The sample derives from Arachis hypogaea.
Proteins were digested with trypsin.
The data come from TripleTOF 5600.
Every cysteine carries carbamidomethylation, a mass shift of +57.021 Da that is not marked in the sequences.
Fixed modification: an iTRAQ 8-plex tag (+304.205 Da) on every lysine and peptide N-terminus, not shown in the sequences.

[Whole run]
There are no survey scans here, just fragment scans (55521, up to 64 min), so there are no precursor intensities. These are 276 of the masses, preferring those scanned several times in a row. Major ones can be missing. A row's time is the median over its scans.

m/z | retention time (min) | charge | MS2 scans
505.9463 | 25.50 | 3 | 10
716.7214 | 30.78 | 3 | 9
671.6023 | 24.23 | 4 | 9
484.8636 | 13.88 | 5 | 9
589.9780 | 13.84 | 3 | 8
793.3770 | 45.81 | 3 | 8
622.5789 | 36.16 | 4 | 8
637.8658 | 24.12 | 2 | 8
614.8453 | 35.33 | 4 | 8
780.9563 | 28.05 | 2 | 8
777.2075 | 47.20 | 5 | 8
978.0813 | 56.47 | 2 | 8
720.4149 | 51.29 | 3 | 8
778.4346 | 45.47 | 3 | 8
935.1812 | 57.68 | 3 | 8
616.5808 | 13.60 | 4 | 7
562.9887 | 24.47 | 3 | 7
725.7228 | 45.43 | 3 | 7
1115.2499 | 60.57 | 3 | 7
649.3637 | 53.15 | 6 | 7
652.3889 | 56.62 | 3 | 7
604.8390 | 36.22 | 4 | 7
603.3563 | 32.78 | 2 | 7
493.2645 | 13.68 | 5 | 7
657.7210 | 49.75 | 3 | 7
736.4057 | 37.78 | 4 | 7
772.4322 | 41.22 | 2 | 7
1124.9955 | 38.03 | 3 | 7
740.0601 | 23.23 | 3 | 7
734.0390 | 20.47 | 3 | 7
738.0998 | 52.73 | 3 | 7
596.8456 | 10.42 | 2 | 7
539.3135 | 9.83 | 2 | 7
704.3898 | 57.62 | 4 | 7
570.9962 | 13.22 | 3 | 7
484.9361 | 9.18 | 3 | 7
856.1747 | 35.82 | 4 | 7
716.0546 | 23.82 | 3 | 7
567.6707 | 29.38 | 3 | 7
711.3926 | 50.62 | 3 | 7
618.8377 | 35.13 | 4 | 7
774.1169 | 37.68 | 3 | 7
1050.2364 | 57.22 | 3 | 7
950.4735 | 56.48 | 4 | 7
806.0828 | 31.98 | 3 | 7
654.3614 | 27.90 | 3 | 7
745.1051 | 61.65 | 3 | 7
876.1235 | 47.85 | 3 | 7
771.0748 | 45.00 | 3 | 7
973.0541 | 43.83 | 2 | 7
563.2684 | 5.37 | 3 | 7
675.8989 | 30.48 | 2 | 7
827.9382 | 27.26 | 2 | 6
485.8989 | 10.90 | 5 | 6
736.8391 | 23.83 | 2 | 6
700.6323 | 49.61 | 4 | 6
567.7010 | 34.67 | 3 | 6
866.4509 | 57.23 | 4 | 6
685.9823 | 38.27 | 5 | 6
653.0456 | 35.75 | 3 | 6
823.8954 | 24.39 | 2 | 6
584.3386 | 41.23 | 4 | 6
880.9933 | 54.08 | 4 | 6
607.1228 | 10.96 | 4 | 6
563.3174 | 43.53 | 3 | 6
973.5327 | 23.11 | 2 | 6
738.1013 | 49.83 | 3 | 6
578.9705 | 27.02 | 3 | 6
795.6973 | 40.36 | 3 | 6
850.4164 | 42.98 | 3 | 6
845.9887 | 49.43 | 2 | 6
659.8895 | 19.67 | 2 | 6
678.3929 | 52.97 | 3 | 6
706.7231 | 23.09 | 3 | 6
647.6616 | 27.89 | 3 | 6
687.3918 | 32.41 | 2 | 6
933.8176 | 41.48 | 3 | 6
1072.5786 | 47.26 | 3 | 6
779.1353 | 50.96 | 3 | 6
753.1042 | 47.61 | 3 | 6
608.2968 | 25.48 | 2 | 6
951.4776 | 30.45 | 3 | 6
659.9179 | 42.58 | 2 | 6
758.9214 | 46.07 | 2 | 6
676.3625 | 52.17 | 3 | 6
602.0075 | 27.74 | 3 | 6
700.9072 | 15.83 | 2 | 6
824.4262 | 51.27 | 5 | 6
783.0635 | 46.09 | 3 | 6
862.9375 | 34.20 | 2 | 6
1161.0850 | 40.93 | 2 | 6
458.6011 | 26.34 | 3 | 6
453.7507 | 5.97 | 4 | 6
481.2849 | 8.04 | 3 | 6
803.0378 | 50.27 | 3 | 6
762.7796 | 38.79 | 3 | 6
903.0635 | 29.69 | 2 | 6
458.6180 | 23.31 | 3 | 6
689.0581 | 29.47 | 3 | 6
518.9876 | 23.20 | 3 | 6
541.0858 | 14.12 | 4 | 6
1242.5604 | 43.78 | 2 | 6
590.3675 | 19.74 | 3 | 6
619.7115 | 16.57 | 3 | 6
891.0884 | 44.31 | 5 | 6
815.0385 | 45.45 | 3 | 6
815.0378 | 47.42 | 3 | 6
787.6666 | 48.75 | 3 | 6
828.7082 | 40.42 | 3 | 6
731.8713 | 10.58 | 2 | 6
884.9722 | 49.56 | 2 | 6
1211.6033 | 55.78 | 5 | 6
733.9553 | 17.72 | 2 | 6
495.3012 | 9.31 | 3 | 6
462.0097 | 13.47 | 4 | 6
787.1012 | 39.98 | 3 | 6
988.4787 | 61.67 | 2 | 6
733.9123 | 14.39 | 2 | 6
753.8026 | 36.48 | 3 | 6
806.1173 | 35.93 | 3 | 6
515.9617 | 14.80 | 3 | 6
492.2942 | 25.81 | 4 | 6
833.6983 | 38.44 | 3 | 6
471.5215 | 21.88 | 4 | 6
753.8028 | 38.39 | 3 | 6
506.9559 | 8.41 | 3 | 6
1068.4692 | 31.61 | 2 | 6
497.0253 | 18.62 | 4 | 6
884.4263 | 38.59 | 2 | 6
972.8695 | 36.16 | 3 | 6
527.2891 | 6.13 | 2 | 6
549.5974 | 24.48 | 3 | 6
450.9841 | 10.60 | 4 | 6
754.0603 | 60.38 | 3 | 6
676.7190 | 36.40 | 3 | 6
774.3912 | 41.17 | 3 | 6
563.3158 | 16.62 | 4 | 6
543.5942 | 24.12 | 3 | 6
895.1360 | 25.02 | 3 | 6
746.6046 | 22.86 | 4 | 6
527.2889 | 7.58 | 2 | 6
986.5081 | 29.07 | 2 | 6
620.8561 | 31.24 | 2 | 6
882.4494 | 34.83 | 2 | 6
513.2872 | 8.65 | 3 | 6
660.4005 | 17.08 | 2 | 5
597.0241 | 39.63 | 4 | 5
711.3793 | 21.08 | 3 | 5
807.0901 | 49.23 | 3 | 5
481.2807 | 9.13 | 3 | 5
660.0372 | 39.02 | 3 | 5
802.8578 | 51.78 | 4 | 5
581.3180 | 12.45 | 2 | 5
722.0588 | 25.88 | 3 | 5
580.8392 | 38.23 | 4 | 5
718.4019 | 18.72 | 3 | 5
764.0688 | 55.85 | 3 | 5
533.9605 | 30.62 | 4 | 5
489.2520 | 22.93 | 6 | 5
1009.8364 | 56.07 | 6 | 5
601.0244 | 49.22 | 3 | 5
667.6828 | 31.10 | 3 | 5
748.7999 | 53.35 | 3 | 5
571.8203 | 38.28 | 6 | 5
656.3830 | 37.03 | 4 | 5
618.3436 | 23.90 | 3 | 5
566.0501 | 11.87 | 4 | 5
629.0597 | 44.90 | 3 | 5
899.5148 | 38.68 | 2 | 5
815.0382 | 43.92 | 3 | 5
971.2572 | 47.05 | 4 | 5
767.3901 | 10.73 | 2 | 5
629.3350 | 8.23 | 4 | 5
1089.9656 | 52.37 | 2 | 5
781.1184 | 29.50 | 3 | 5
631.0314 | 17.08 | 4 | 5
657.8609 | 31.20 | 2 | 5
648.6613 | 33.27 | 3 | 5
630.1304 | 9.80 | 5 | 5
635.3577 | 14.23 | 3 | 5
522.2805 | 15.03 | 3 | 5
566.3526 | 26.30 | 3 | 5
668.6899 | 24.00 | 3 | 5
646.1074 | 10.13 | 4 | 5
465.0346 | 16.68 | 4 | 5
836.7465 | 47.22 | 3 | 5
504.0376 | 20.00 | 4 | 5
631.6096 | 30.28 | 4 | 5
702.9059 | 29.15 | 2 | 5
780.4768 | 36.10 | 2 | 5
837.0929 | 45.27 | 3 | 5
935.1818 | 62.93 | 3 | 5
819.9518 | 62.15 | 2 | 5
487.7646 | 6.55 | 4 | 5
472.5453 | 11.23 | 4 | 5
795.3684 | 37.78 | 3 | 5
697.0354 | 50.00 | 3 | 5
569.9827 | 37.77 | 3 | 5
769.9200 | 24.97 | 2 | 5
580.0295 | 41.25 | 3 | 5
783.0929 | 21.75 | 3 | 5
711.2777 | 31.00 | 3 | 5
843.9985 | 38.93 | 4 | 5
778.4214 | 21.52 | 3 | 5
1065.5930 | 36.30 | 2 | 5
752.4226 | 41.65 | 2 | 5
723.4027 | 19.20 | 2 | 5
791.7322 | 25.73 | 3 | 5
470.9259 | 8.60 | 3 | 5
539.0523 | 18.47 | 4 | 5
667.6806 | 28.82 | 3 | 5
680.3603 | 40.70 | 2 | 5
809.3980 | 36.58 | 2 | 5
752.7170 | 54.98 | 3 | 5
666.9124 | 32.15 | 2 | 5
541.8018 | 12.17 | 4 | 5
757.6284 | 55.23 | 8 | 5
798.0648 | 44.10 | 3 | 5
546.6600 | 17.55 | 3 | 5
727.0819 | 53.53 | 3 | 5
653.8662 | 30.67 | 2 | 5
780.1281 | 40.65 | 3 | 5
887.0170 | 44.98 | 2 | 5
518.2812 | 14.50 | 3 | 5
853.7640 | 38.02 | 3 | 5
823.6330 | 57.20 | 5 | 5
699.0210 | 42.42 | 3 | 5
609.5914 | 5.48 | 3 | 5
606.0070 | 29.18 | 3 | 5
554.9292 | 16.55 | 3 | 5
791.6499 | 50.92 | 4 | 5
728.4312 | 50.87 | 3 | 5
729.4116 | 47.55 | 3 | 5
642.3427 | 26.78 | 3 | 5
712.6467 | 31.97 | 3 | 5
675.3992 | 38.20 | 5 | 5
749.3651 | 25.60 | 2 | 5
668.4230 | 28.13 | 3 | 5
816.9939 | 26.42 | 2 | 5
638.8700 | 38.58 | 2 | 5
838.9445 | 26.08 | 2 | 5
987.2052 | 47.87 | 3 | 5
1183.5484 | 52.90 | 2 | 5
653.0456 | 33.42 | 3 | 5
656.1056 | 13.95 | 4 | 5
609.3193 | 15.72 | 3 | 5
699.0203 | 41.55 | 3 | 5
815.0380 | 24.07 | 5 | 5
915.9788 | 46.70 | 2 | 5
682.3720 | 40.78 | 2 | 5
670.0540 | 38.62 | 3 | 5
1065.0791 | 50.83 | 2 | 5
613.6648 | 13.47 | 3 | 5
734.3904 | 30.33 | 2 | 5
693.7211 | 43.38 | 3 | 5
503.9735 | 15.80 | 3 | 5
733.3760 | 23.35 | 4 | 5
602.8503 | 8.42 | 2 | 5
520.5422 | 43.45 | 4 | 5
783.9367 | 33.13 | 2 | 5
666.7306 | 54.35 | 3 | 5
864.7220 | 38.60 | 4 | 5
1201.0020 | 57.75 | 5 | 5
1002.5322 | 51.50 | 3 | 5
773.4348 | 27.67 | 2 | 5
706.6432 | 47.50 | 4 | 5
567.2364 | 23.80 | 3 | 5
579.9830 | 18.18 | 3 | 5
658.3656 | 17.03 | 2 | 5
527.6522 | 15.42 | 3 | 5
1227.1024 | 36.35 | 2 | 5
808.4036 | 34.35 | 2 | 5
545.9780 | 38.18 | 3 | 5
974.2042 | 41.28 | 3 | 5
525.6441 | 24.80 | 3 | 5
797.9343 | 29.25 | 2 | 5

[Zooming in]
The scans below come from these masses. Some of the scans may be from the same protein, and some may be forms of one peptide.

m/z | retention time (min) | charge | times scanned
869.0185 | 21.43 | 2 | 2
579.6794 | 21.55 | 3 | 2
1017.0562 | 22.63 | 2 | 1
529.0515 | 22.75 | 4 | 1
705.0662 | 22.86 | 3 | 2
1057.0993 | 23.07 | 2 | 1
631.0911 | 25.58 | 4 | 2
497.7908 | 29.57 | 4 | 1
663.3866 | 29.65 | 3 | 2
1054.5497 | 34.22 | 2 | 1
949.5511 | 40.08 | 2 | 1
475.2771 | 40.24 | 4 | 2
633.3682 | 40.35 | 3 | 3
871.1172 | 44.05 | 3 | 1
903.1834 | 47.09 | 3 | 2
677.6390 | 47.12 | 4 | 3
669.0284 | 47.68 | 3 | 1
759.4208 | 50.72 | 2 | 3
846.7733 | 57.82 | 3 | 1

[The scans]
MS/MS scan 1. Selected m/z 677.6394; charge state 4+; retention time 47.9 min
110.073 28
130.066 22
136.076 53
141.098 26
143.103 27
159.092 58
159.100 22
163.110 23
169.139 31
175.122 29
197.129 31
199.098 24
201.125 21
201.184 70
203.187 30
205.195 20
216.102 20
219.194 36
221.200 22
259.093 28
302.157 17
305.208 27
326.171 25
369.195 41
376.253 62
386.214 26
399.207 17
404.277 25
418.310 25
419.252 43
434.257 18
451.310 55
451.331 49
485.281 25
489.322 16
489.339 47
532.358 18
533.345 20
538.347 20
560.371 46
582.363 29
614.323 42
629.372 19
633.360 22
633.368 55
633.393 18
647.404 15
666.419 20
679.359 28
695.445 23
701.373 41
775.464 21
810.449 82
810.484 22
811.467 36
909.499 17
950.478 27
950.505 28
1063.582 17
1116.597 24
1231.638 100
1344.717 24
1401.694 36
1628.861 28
Best candidate: RGDPVTADDLGLGGALTVLMK
Assignment confidence: probable, 90%
Source protein: Formate--tetrahydrofolate ligase (Ahy_A09g041768, A0A445BDW2)
Fragment annotation:
- b9, 1231.638
- y1, 451.310
- b11²⁺, 701.373
- b5-H2O, 811.467
- y2, 582.363
- b14, 1628.861
- b8, 1116.597
- b10, 1344.717
- y3, 695.445
- b3, 633.360
- b19²⁺, 1063.582
Probably mixed in: AIASQQSGAFTWEIVPVEVPGGR, charge 4, m/z 676.62; its peaks: y4 386.214, b2 489.339, b3 560.371, y6 614.323, b4 647.404, b5 775.464, y8 810.449

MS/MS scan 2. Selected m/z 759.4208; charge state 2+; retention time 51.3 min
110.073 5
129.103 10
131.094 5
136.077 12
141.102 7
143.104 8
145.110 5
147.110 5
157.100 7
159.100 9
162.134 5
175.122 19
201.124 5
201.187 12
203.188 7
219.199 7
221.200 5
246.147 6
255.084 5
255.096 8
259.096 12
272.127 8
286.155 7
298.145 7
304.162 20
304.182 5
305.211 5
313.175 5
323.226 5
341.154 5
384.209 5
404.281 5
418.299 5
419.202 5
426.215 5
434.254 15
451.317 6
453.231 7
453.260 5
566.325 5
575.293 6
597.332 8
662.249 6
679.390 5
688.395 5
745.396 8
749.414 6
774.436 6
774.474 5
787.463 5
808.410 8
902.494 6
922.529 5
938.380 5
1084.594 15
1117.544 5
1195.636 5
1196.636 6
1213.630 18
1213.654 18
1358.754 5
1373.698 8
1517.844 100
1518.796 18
Best candidate: EYFPFELLR
Assignment confidence: probable, 90%
Source protein: Small-subunit processome Utp12 domain-containing protein (Ahy_B08g092208, A0A444Y3F3)
Fragment annotation:
- y1, 175.122
- y8, 1084.594
- b1, 434.254
- imm Y, 136.077
- y6, 774.436
- tag ion, 305.211
- b6, 1117.544

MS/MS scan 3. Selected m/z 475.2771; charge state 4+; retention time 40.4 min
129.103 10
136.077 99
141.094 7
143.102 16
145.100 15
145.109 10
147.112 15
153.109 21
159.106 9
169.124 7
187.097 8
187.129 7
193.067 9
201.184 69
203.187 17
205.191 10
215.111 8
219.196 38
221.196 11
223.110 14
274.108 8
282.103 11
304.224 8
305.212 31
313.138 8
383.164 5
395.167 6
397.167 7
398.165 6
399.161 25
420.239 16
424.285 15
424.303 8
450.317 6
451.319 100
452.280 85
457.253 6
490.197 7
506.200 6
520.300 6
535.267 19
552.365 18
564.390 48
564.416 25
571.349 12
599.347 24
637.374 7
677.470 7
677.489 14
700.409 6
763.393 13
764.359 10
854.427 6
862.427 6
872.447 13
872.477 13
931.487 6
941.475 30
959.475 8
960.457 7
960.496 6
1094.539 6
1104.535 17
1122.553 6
Best candidate: FFTGDSYVILK
Assignment confidence: secure, 99%
Source protein: HP domain-containing protein (Ahy_A04g020442, A0A445DHP5)
Fragment annotation:
- y1, 451.319
- imm Y, 136.077
- b1, 452.280
- tag ion, 305.212
- b6-H2O, 941.475
- b2, 599.347
- b7-H2O, 1104.535
- a1, 424.285
- y3, 677.489
- b5, 872.447
- y7²⁺, 571.349
- b6, 959.475
- b5-H2O, 854.427
- b7, 1122.553
- a6, 931.487
- b3, 700.409

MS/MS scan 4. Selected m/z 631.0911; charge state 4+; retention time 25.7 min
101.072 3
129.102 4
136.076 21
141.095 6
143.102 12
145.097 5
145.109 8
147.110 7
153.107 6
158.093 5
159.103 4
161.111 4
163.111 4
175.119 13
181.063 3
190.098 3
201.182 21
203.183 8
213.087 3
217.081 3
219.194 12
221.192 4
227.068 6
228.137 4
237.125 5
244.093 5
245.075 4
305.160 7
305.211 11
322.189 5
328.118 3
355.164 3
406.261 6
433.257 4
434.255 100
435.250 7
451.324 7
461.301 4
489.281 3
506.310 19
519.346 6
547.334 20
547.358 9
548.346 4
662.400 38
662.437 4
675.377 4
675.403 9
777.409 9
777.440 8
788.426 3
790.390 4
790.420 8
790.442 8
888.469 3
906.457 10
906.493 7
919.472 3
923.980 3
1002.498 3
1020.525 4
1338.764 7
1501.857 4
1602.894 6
Best candidate: EIQDETYKEDGVALFR
Assignment confidence: secure, 99%
Source protein: HP domain-containing protein (Ahy_A04g020442, A0A445DHP5)
Fragment annotation:
- b1, 434.255
- y6, 662.400
- imm Y, 136.076
- b2, 547.334
- y4, 506.310
- y1, 175.119
- tag ion, 305.211
- y8, 906.457
- b3, 675.403
- y7, 777.440
- b4, 790.420
- y9, 1338.764
- y2-NH3, 305.160
- a2, 519.346
- a1, 406.261
- internal DE-H2O, 227.068
- y11, 1602.894
- internal QD, 244.093
- y2, 322.189
- y1-NH3, 158.093
- internal DE, 245.075
- y10, 1501.857
- b6, 1020.525
- internal DE-CO, 217.081
- y8-H2O, 888.469
- imm Q, 101.072
- b5, 919.472
- b6-H2O, 1002.498
- y13²⁺, 923.980
- y4-NH3, 489.281

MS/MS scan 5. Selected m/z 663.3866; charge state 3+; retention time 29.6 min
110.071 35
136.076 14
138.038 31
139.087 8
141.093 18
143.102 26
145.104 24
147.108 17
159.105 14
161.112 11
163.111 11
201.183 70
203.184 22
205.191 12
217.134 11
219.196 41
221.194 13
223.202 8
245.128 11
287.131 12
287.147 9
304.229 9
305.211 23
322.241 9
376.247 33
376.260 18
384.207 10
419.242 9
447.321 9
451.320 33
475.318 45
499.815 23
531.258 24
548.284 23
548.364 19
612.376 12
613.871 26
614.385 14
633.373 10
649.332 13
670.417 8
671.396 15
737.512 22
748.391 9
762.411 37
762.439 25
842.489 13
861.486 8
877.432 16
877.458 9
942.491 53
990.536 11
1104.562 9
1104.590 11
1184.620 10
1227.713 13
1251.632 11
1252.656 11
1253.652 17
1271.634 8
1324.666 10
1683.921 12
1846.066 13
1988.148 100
Best candidate: KFNIDLTPFRE
Assignment confidence: secure, 99%
Source protein: 3-deoxy-8-phosphooctulonate synthase (Ahy_A04g017877, A0A445DCB5)
Fragment annotation:
- precursor, 1988.148
- y6, 762.411
- b5²⁺, 613.871
- y4-NH3, 531.258
- b3²⁺, 499.815
- y4, 548.284
- tag ion, 305.211
- b1, 737.512
- y7, 877.432
- y5, 649.332
- y2-NH3, 287.131
- y8, 990.536
- y10, 1251.632
- y9, 1104.562
- b6²⁺, 670.417

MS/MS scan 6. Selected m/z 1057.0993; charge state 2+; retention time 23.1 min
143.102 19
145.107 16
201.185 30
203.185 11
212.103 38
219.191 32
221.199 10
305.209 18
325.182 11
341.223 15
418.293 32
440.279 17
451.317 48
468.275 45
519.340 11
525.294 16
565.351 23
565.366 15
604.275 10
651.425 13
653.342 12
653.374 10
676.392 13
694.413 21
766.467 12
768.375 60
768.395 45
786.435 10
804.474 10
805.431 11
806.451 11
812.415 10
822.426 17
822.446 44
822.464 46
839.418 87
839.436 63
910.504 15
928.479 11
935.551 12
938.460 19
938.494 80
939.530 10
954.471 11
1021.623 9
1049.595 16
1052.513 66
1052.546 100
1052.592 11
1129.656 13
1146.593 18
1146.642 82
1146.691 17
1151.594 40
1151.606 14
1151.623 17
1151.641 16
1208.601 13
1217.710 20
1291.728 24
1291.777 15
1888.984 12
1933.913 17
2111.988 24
Best candidate: ITSTDPVTDIDVTK
Assignment confidence: probable, 90%
Source protein: HP domain-containing protein (Ahy_A04g020442, A0A445DHP5)
Fragment annotation:
- y13-H2O²⁺, 839.436
- y1, 451.317
- b5, 822.446
- b1, 418.293
- y9, 1291.728
- tag ion, 305.209
- y3, 651.425
- y4, 766.467
- b2, 519.340

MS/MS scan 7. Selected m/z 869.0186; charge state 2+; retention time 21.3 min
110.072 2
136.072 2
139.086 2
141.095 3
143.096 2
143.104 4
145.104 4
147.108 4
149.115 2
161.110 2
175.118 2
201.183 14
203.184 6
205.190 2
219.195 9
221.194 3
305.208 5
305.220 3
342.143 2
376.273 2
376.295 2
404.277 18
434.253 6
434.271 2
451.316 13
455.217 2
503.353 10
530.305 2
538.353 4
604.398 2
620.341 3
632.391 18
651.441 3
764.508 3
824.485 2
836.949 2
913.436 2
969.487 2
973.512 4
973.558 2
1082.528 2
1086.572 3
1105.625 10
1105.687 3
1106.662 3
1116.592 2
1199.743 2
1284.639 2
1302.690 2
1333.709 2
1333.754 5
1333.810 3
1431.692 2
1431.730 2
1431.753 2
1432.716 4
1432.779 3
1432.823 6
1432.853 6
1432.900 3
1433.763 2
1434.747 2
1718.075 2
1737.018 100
Best candidate: VVEPEDIISK
Assignment confidence: secure, 99%
Source protein: Selenium-binding protein (Ahy_B03g068764, A0A445AAR7)
Fragment annotation:
- precursor, 1737.018
- b3, 632.391
- b1, 404.277
- y1, 451.316
- y7, 1105.625
- b2, 503.353
- y9, 1333.754
- y2, 538.353
- b6, 973.512
- y3, 651.441
- y4, 764.508
- a3, 604.398

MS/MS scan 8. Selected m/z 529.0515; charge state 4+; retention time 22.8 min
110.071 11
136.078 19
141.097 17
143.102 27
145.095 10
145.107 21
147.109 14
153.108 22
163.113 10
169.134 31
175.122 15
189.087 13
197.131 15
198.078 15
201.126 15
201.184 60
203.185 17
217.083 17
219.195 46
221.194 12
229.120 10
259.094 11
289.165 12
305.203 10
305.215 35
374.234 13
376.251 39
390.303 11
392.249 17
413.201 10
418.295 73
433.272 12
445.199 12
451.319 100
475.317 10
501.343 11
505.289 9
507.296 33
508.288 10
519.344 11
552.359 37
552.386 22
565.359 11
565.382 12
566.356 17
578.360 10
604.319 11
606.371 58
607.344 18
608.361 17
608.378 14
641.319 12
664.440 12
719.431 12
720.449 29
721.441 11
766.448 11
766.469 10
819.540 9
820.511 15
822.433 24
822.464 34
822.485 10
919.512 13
The same neutral mass as scan 6, at another charge and at about the same time. Shared peaks include that scan's b1, b2, b5, y1 and y4.
Best candidate: ITSTDPVTDIDVTK
Assignment confidence: secure, 99%
Source protein: HP domain-containing protein (Ahy_A04g020442, A0A445DHP5)
Fragment annotation:
- y1, 451.319
- b1, 418.295
- b3, 606.371
- y2, 552.359
- tag ion, 305.215
- b5, 822.464
- b6, 919.512
- internal PVTDID, 641.319
- b2, 519.344
- a1, 390.303
- b2-H2O, 501.343
- y4, 766.469
- internal TDPV, 413.201

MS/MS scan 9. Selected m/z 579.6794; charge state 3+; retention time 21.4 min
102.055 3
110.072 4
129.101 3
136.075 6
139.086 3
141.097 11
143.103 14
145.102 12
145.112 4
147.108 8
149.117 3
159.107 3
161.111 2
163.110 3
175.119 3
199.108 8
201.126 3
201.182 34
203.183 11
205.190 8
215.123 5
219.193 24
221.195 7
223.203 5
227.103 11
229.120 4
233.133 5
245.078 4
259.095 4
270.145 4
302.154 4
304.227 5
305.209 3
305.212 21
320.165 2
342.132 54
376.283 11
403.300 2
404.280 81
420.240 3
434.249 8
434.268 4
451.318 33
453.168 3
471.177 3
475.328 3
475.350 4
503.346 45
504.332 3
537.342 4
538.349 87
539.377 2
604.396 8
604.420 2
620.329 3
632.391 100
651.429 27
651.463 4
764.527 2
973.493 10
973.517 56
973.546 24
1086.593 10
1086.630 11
Same neutral mass as scan 7, at another charge and at about the same time. Recurring here: that scan's b1, b2, b3, b6, y1, y2 and y3.
Best candidate: VVEPEDIISK
Assignment confidence: secure, 99%
Source protein: Selenium-binding protein (Ahy_B03g068764, A0A445AAR7)
Fragment annotation:
- b3, 632.391
- y2, 538.349
- b1, 404.280
- b6, 973.517
- internal PED, 342.132
- b2, 503.346
- y1, 451.318
- y3, 651.429
- tag ion, 305.212
- internal EP, 227.103
- a1, 376.283
- b7, 1086.593
- a3, 604.396
- internal EP-CO, 199.108
- a2, 475.350
- internal ED, 245.078
- imm E, 102.055
- y4, 764.527

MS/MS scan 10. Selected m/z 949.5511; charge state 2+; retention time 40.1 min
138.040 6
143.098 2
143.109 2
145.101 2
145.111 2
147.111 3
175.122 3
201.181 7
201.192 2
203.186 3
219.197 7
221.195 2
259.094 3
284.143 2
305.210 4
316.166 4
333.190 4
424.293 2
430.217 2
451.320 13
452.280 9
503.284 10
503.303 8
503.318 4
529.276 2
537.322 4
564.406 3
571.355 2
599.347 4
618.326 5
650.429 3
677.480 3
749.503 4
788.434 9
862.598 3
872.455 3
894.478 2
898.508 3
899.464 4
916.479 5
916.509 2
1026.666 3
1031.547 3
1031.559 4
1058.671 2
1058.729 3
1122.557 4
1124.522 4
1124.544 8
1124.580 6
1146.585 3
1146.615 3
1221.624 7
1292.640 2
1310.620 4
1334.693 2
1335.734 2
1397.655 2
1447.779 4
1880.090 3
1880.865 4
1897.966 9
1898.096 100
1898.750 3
The same neutral mass as scan 3, at another charge and at about the same time. Recurring here: that scan's b1, b2, b5, b7, y1 and y3.
Best candidate: FFTGDSYVILK
Assignment confidence: secure, 99%
Source protein: HP domain-containing protein (Ahy_A04g020442, A0A445DHP5)
Fragment annotation:
- precursor, 1898.096
- y1, 451.320
- b1, 452.280
- b8, 1221.624
- b2, 599.347
- b10, 1447.779
- b7, 1122.557
- y2, 564.406
- b5, 872.455
- y6, 1026.666
- y3, 677.480
- b9, 1334.693
- a2, 571.355
- a1, 424.293

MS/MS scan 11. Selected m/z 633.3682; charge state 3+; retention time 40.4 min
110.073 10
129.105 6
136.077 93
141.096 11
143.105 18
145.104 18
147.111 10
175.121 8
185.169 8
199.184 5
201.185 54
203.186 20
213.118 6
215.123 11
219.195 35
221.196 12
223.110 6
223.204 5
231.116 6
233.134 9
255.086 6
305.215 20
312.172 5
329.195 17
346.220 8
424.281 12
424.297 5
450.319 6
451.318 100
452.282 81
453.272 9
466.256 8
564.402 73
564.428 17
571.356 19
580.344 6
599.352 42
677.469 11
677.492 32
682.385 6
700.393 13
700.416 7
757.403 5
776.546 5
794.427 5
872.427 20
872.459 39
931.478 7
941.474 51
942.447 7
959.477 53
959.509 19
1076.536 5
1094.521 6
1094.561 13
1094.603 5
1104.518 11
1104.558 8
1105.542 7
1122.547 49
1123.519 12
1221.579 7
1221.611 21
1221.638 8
Same neutral mass as scan 3, in a different charge state and at about the same time. The peaks in common include scan 3's b1, b2, b3, b5, b6, b7, y1 and y3.
Best candidate: FFTGDSYVILK
Assignment confidence: secure, 99%
Source protein: HP domain-containing protein (Ahy_A04g020442, A0A445DHP5)
Fragment annotation:
- y1, 451.318
- imm Y, 136.077
- b1, 452.282
- y2, 564.402
- b6, 959.477
- b6-H2O, 941.474
- b7, 1122.547
- b2, 599.352
- b5, 872.459
- y3, 677.492
- b8, 1221.611
- tag ion, 305.215
- a2, 571.356
- b3, 700.393
- a1, 424.281
- b7-H2O, 1104.518
- a6, 931.478
- b3-H2O, 682.385
- y4, 776.546

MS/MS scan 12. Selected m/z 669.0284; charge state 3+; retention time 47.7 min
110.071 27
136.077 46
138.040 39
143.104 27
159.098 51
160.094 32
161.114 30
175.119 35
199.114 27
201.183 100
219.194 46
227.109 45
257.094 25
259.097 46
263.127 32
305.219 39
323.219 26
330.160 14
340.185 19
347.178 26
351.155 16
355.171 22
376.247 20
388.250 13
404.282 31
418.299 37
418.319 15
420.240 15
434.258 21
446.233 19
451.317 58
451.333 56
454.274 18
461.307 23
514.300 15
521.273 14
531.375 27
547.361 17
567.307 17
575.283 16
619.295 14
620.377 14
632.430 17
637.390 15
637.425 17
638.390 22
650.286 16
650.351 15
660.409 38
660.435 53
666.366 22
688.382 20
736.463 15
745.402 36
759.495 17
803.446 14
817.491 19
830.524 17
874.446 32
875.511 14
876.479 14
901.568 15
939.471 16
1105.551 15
Best candidate: ILEVAAETEGIEVGDR
Assignment confidence: probable, 90%
Source protein: K Homology domain-containing protein (Ahy_A10g050864, A0A445BAQ4)
Fragment annotation:
- b3, 660.435
- b1, 418.299
- y1, 175.119
- b2, 531.375
- y4, 446.233
- b5, 830.524
- a3, 632.430
- b4, 759.495
- y5, 575.283
- b6, 901.568

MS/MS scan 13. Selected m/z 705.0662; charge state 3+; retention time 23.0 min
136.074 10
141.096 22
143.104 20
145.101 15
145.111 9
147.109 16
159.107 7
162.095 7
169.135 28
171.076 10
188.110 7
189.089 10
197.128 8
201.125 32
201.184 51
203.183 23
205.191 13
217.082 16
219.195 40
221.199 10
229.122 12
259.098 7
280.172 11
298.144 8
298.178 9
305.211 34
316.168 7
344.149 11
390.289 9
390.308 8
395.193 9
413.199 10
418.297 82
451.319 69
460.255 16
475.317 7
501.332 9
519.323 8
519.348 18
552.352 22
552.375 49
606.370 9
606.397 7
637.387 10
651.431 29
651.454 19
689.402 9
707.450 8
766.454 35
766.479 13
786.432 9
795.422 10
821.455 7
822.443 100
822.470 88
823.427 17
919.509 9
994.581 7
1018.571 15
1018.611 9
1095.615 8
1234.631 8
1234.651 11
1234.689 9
The same neutral mass as scan 8, at another charge and at about the same time. Recurring here: that scan's b1, b2, b3, b6, y1 and y4.
Best candidate: ITSTDPVTDIDVTK
Assignment confidence: secure, 99%
Source protein: HP domain-containing protein (Ahy_A04g020442, A0A445DHP5)
Fragment annotation:
- b5, 822.443
- b1, 418.297
- y1, 451.319
- y2, 552.375
- y4, 766.454
- tag ion, 305.211
- y3, 651.431
- b2, 519.348
- b7, 1018.571
- b9, 1234.651
- b3, 606.370
- b2-H2O, 501.332
- internal PVT, 298.178
- b4-H2O, 689.402
- b6, 919.509
- y7, 1095.615
- a1, 390.308
- y6, 994.581

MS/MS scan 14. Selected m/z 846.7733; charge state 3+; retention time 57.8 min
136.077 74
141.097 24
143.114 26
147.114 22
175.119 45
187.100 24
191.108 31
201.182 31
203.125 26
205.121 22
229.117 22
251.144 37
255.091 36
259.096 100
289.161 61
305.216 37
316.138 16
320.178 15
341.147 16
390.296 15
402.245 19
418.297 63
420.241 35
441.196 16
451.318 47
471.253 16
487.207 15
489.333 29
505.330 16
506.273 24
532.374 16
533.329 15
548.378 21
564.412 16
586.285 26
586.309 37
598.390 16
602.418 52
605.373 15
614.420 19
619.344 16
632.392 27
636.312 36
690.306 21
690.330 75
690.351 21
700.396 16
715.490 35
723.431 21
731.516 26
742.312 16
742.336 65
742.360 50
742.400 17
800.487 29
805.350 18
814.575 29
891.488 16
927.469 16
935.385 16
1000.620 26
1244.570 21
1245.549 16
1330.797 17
Best candidate: LAILVADYMGGPVEDPESMAR
Assignment confidence: secure, 99%
Source protein: non-specific serine/threonine protein kinase (Ahy_A10g047068, A0A445B1F6)
Fragment annotation:
- y6, 690.330
- imm Y, 136.077
- b1, 418.297
- b3, 602.418
- y1, 175.119
- b4, 715.490
- b5, 814.575
- b2, 489.333
- b7, 1000.620
- y12, 1244.570
- y7, 805.350
- internal PVED, 441.196
- a1, 390.296

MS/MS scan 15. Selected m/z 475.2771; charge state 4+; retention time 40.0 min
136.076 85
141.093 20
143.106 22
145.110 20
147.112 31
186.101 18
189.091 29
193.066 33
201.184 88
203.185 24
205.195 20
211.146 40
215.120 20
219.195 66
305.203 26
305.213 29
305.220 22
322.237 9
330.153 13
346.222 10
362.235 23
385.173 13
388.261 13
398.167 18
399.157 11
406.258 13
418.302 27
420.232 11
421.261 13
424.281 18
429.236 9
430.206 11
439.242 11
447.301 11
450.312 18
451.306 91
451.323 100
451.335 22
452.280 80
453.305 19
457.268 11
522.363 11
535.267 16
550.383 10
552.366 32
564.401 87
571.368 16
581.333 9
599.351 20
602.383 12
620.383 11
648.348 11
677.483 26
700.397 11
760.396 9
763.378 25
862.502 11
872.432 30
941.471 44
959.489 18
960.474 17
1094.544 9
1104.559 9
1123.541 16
Same precursor as scan 3 and at about the same time. Shared peaks include that scan's b1, b2, b3, b5, b6, y1 and y3.
Best candidate: FFTGDSYVILK
Assignment confidence: secure, 99%
Source protein: HP domain-containing protein (Ahy_A04g020442, A0A445DHP5)
Fragment annotation:
- y1, 451.323
- y2, 564.401
- imm Y, 136.076
- b1, 452.280
- b6-H2O, 941.471
- b5, 872.432
- tag ion, 305.213
- y3, 677.483
- b2, 599.351
- a1, 424.281
- b6, 959.489
- b3, 700.397
- b2-H2O, 581.333

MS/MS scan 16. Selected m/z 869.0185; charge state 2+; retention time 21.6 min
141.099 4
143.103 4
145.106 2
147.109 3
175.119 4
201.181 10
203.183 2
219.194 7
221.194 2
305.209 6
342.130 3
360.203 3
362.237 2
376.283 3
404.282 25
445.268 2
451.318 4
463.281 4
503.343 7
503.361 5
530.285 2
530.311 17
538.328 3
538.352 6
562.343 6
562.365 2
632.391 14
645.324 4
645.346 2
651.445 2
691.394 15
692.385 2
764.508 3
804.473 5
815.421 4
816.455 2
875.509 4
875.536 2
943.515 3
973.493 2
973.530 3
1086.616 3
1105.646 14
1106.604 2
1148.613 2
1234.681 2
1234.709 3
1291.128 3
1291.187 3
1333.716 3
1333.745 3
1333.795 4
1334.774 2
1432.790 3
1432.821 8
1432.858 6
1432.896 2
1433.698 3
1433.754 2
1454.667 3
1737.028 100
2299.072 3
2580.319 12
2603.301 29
The same precursor as scan 7 and at about the same time. The peaks in common include scan 7's b3, b6, y1, y2, y3, y4, y7 and y9.
Best candidate: VVEPEDIISK
Assignment confidence: secure, 99%
Source protein: Selenium-binding protein (Ahy_B03g068764, A0A445AAR7)
Fragment annotation:
- precursor, 1737.028
- b1, 404.282
- y7, 1105.646
- b3, 632.391
- b2, 503.343
- y2, 538.352
- y1, 451.318
- a1, 376.283
- y9, 1333.745
- b6, 973.530
- y4, 764.508
- internal PED, 342.130
- b7, 1086.616
- y8, 1234.681
- y3, 651.445

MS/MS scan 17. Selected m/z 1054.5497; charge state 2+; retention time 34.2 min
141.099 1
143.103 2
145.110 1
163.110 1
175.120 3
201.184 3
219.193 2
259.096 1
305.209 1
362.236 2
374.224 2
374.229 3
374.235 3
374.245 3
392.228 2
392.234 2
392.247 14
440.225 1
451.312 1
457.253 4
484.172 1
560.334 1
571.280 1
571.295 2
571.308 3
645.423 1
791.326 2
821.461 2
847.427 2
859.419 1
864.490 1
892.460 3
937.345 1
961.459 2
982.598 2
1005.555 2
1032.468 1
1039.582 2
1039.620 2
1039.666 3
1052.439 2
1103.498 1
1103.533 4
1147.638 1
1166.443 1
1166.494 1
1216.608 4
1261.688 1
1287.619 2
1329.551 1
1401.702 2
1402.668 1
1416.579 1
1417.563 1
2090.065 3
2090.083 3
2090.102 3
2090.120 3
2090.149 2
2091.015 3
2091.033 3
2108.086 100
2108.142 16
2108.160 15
Best candidate: SPAFNALAANFENPNAR
Assignment confidence: secure, 99%
Source protein: HP domain-containing protein (Ahy_A04g020442, A0A445DHP5)
Fragment annotation:
- precursor, 2108.086
- b1, 392.247
- y10, 1103.533
- y11, 1216.608
- y4, 457.253
- y1, 175.120
- y8, 961.459
- y13, 1401.702
- b5, 821.461
- b7, 1005.555
- y12, 1287.619
- y5, 571.295
- y9, 1032.468
- b3, 560.334
- y4-NH3, 440.225
- b10, 1261.688
- b9, 1147.638

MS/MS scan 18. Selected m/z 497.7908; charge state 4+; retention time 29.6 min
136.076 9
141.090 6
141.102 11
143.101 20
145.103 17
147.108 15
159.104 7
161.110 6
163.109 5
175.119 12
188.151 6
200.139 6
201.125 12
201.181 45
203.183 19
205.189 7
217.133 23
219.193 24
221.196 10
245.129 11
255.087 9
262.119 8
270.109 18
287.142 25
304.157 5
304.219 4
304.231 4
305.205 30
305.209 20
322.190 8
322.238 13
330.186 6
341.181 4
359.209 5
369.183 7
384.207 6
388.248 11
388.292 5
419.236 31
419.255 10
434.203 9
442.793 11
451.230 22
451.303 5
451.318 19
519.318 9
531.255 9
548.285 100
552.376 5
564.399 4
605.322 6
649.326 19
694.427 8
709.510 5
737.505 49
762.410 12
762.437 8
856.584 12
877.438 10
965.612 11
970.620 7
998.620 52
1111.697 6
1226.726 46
Same neutral mass as scan 5, in a different charge state and at about the same time. Recurring here: that scan's b1, y4, y5, y6 and y7.
Best candidate: KFNIDLTPFRE
Assignment confidence: secure, 99%
Source protein: 3-deoxy-8-phosphooctulonate synthase (Ahy_A04g017877, A0A445DCB5)
Fragment annotation:
- y4, 548.285
- b3, 998.620
- b1, 737.505
- b5, 1226.726
- y3, 451.230
- tag ion, 305.209
- y5, 649.326
- a2, 856.584
- y6, 762.410
- b2²⁺, 442.793
- y7, 877.438
- y3-NH3, 434.203
- y4-NH3, 531.255
- a3, 970.620
- b4, 1111.697
- y2, 304.157
- a1, 709.510

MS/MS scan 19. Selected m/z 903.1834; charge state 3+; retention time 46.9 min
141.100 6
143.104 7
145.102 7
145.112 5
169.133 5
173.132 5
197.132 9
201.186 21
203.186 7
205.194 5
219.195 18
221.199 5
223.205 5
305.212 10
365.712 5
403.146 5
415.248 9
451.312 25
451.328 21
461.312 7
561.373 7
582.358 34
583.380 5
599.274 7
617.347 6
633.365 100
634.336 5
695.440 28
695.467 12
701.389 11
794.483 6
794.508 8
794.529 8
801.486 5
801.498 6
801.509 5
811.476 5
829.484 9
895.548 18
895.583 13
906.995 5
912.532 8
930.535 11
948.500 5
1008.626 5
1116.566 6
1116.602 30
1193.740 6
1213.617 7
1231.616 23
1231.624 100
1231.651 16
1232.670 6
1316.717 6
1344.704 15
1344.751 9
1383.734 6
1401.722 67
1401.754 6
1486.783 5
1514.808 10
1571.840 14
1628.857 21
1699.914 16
Same neutral mass as scan 1, at another charge. Shared peaks include that scan's b3, b8, b9, b10, b14, y1, y2 and y3.
Best candidate: RGDPVTADDLGLGGALTVLMK
Assignment confidence: secure, 99%
Source protein: Formate--tetrahydrofolate ligase (Ahy_A09g041768, A0A445BDW2)
Fragment annotation:
- b3, 633.365
- b9, 1231.624
- b11, 1401.722
- y2, 582.358
- b8, 1116.602
- y3, 695.440
- y1, 451.312
- b14, 1628.857
- y5, 895.548
- b15, 1699.914
- b10, 1344.704
- b13, 1571.840
- b6, 930.535
- b12, 1514.808
- tag ion, 305.212
- b5²⁺, 415.248
- b5, 829.484
- b6-H2O, 912.532
- y4, 794.508
- b1, 461.312
- b9-H2O, 1213.617
- y9, 1193.740
- a10, 1316.717
- b11-H2O, 1383.734
- b17-H2O²⁺, 948.500
- b16²⁺, 906.995
- y6, 1008.626
- b4²⁺, 365.712
- b5-H2O, 811.476
- a5, 801.486
- internal TADD, 403.146

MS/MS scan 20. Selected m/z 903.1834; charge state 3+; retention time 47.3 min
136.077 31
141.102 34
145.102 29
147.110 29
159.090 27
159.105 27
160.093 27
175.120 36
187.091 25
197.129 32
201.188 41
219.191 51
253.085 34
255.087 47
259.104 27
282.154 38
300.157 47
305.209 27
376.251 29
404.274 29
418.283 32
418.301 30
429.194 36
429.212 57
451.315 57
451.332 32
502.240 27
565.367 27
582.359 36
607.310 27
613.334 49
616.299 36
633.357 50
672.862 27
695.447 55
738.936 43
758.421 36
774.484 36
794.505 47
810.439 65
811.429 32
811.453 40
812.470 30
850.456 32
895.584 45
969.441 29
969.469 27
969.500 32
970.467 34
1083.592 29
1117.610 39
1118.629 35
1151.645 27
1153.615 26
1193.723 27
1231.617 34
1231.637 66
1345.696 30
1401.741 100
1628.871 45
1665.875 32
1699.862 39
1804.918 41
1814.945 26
Same precursor as scan 19 and at about the same time. The peaks in common include that scan's b9, b11, b14, y1, y2, y3, y4 and y9.
Best candidate: RGDPVTADDLGLGGALTVLMK
Assignment confidence: secure, 99%
Source protein: Formate--tetrahydrofolate ligase (Ahy_A09g041768, A0A445BDW2)
Fragment annotation:
- b11, 1401.741
- y1, 451.315
- y3, 695.447
- b3, 633.357
- y4, 794.505
- b14, 1628.871
- b15, 1699.862
- y2, 582.359
- b9, 1231.617
- b15²⁺, 850.456
- b5-NH3, 812.470
- b9-H2O²⁺, 607.310
- b10²⁺, 672.862
- y9, 1193.723

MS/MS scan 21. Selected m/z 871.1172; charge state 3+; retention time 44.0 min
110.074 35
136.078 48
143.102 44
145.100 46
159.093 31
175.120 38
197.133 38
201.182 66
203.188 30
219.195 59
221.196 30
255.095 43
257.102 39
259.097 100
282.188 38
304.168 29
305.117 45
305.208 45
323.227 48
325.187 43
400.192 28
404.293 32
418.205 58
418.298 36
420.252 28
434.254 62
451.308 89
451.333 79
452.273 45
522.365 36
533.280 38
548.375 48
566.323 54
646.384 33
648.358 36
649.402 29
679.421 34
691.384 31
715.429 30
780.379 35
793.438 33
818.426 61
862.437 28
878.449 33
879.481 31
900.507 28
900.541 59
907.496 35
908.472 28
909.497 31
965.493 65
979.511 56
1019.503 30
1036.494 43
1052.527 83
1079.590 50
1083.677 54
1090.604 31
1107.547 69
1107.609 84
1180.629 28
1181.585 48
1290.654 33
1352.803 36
Best candidate: FNLNDAGAPVQQSFGDLNFPR
Assignment confidence: secure, 99%
Source protein: Uncharacterized protein (Ahy_A07g031573, A0A445C4D0)
Fragment annotation:
- y9, 1052.527
- y8, 965.493
- y7, 818.426
- b6, 979.511
- b2, 566.323
- b1, 452.273
- y1, 175.120
- y4, 533.280
- b3, 679.421
- b4, 793.438
- b7-NH3, 1019.503
- b5, 908.472

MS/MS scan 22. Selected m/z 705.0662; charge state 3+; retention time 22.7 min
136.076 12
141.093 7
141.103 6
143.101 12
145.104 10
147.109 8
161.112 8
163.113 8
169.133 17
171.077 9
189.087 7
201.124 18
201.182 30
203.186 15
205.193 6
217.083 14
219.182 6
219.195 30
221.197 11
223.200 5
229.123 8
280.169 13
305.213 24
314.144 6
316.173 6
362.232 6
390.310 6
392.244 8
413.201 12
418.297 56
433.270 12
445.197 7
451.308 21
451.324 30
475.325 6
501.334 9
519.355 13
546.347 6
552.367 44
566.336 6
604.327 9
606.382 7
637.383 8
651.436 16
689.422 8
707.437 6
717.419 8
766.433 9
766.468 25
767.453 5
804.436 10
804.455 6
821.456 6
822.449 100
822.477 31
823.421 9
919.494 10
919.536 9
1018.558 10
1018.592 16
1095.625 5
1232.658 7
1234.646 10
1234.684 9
The same precursor as scan 13 and at about the same time. Recurring here: scan 13's b6, b7, b9, y1, y2, y3, y4 and y7.
Best candidate: ITSTDPVTDIDVTK
Assignment confidence: secure, 99%
Source protein: HP domain-containing protein (Ahy_A04g020442, A0A445DHP5)
Fragment annotation:
- b5, 822.449
- b1, 418.297
- y2, 552.367
- y1, 451.324
- y4, 766.468
- tag ion, 305.213
- y3, 651.436
- internal TDPV, 413.201
- b6, 919.494
- b9, 1234.646
- b7, 1018.558
- b5-H2O, 804.436
- b2-H2O, 501.334
- b4-H2O, 689.422
- b3, 606.382
- internal TDID, 445.197
- b4, 707.437
- y7, 1095.625

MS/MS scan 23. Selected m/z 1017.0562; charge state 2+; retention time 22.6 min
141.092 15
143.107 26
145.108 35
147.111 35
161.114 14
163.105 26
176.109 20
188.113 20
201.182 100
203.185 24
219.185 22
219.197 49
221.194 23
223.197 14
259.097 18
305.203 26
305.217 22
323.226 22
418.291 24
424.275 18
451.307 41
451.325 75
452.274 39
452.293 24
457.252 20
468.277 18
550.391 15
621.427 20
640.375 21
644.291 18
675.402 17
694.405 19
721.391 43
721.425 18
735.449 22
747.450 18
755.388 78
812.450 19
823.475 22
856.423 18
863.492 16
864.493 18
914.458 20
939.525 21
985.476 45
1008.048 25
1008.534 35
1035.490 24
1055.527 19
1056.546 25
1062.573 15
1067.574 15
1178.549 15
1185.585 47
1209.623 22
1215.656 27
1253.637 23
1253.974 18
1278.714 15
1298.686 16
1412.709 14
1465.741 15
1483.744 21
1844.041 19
Best candidate: FSTDTEAELNAVK
Assignment confidence: secure, 99%
Source protein: Formate--tetrahydrofolate ligase (Ahy_A09g041768, A0A445BDW2)
Fragment annotation:
- b4, 755.388
- y1, 451.325
- b6, 985.476
- b1, 452.274
- precursor-NH3²⁺, 1008.534
- precursor-H2O²⁺, 1008.048
- b11, 1483.744
- y3, 621.427
- b5, 856.423
- y9, 1278.714
- y2, 550.391
- b10, 1412.709

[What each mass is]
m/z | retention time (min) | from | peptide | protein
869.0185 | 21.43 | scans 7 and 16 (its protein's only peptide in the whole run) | VVEPEDIISK | Selenium-binding protein (A0A445AAR7) (rests on one peptide)
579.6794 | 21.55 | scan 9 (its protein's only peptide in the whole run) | VVEPEDIISK | Selenium-binding protein (A0A445AAR7) (rests on one peptide)
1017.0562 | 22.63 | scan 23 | FSTDTEAELNAVK | Formate--tetrahydrofolate ligase (A0A445BDW2)
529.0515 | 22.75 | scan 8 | ITSTDPVTDIDVTK | HP domain-containing protein (A0A445DHP5)
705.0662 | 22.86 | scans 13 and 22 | ITSTDPVTDIDVTK | HP domain-containing protein (A0A445DHP5)
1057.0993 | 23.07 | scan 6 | ITSTDPVTDIDVTK | HP domain-containing protein (A0A445DHP5)
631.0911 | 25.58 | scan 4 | EIQDETYKEDGVALFR | HP domain-containing protein (A0A445DHP5)
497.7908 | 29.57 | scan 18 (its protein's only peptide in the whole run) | KFNIDLTPFRE | 3-deoxy-8-phosphooctulonate synthase (A0A445DCB5) (rests on one peptide)
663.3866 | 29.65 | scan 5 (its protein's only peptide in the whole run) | KFNIDLTPFRE | 3-deoxy-8-phosphooctulonate synthase (A0A445DCB5) (rests on one peptide)
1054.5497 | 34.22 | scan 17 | SPAFNALAANFENPNAR | HP domain-containing protein (A0A445DHP5)
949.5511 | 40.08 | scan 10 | FFTGDSYVILK | HP domain-containing protein (A0A445DHP5)
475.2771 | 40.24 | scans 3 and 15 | FFTGDSYVILK | HP domain-containing protein (A0A445DHP5)
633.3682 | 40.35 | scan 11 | FFTGDSYVILK | HP domain-containing protein (A0A445DHP5)
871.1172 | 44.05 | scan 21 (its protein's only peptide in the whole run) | FNLNDAGAPVQQSFGDLNFPR | Uncharacterized protein (A0A445C4D0) (rests on one peptide)
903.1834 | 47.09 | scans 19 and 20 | RGDPVTADDLGLGGALTVLMK | Formate--tetrahydrofolate ligase (A0A445BDW2)
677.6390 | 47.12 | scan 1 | RGDPVTADDLGLGGALTVLMK | Formate--tetrahydrofolate ligase (A0A445BDW2)
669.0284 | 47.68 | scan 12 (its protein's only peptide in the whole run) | ILEVAAETEGIEVGDR | K Homology domain-containing protein (A0A445BAQ4) (rests on one peptide)
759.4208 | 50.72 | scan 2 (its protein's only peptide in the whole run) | EYFPFELLR | Small-subunit processome Utp12 domain-containing protein (A0A444Y3F3) (rests on one peptide)
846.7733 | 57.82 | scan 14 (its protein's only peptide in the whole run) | LAILVADYMGGPVEDPESMAR | non-specific serine/threonine protein kinase (A0A445B1F6) (rests on one peptide)

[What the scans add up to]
- Scans 1, 19, 20 and 23: 2 peptides of Formate--tetrahydrofolate ligase (Ahy_A09g041768, A0A445BDW2). These scans cover residues 297-317 and 460-472 of its 636 residues.
- Scans 3, 4, 6, 8, 10, 11, 13, 15, 17 and 22: 4 peptides of HP domain-containing protein (Ahy_A04g020442, A0A445DHP5). These scans cover residues 41-51, 504-519, 783-799 and 910-923 of its 975 residues.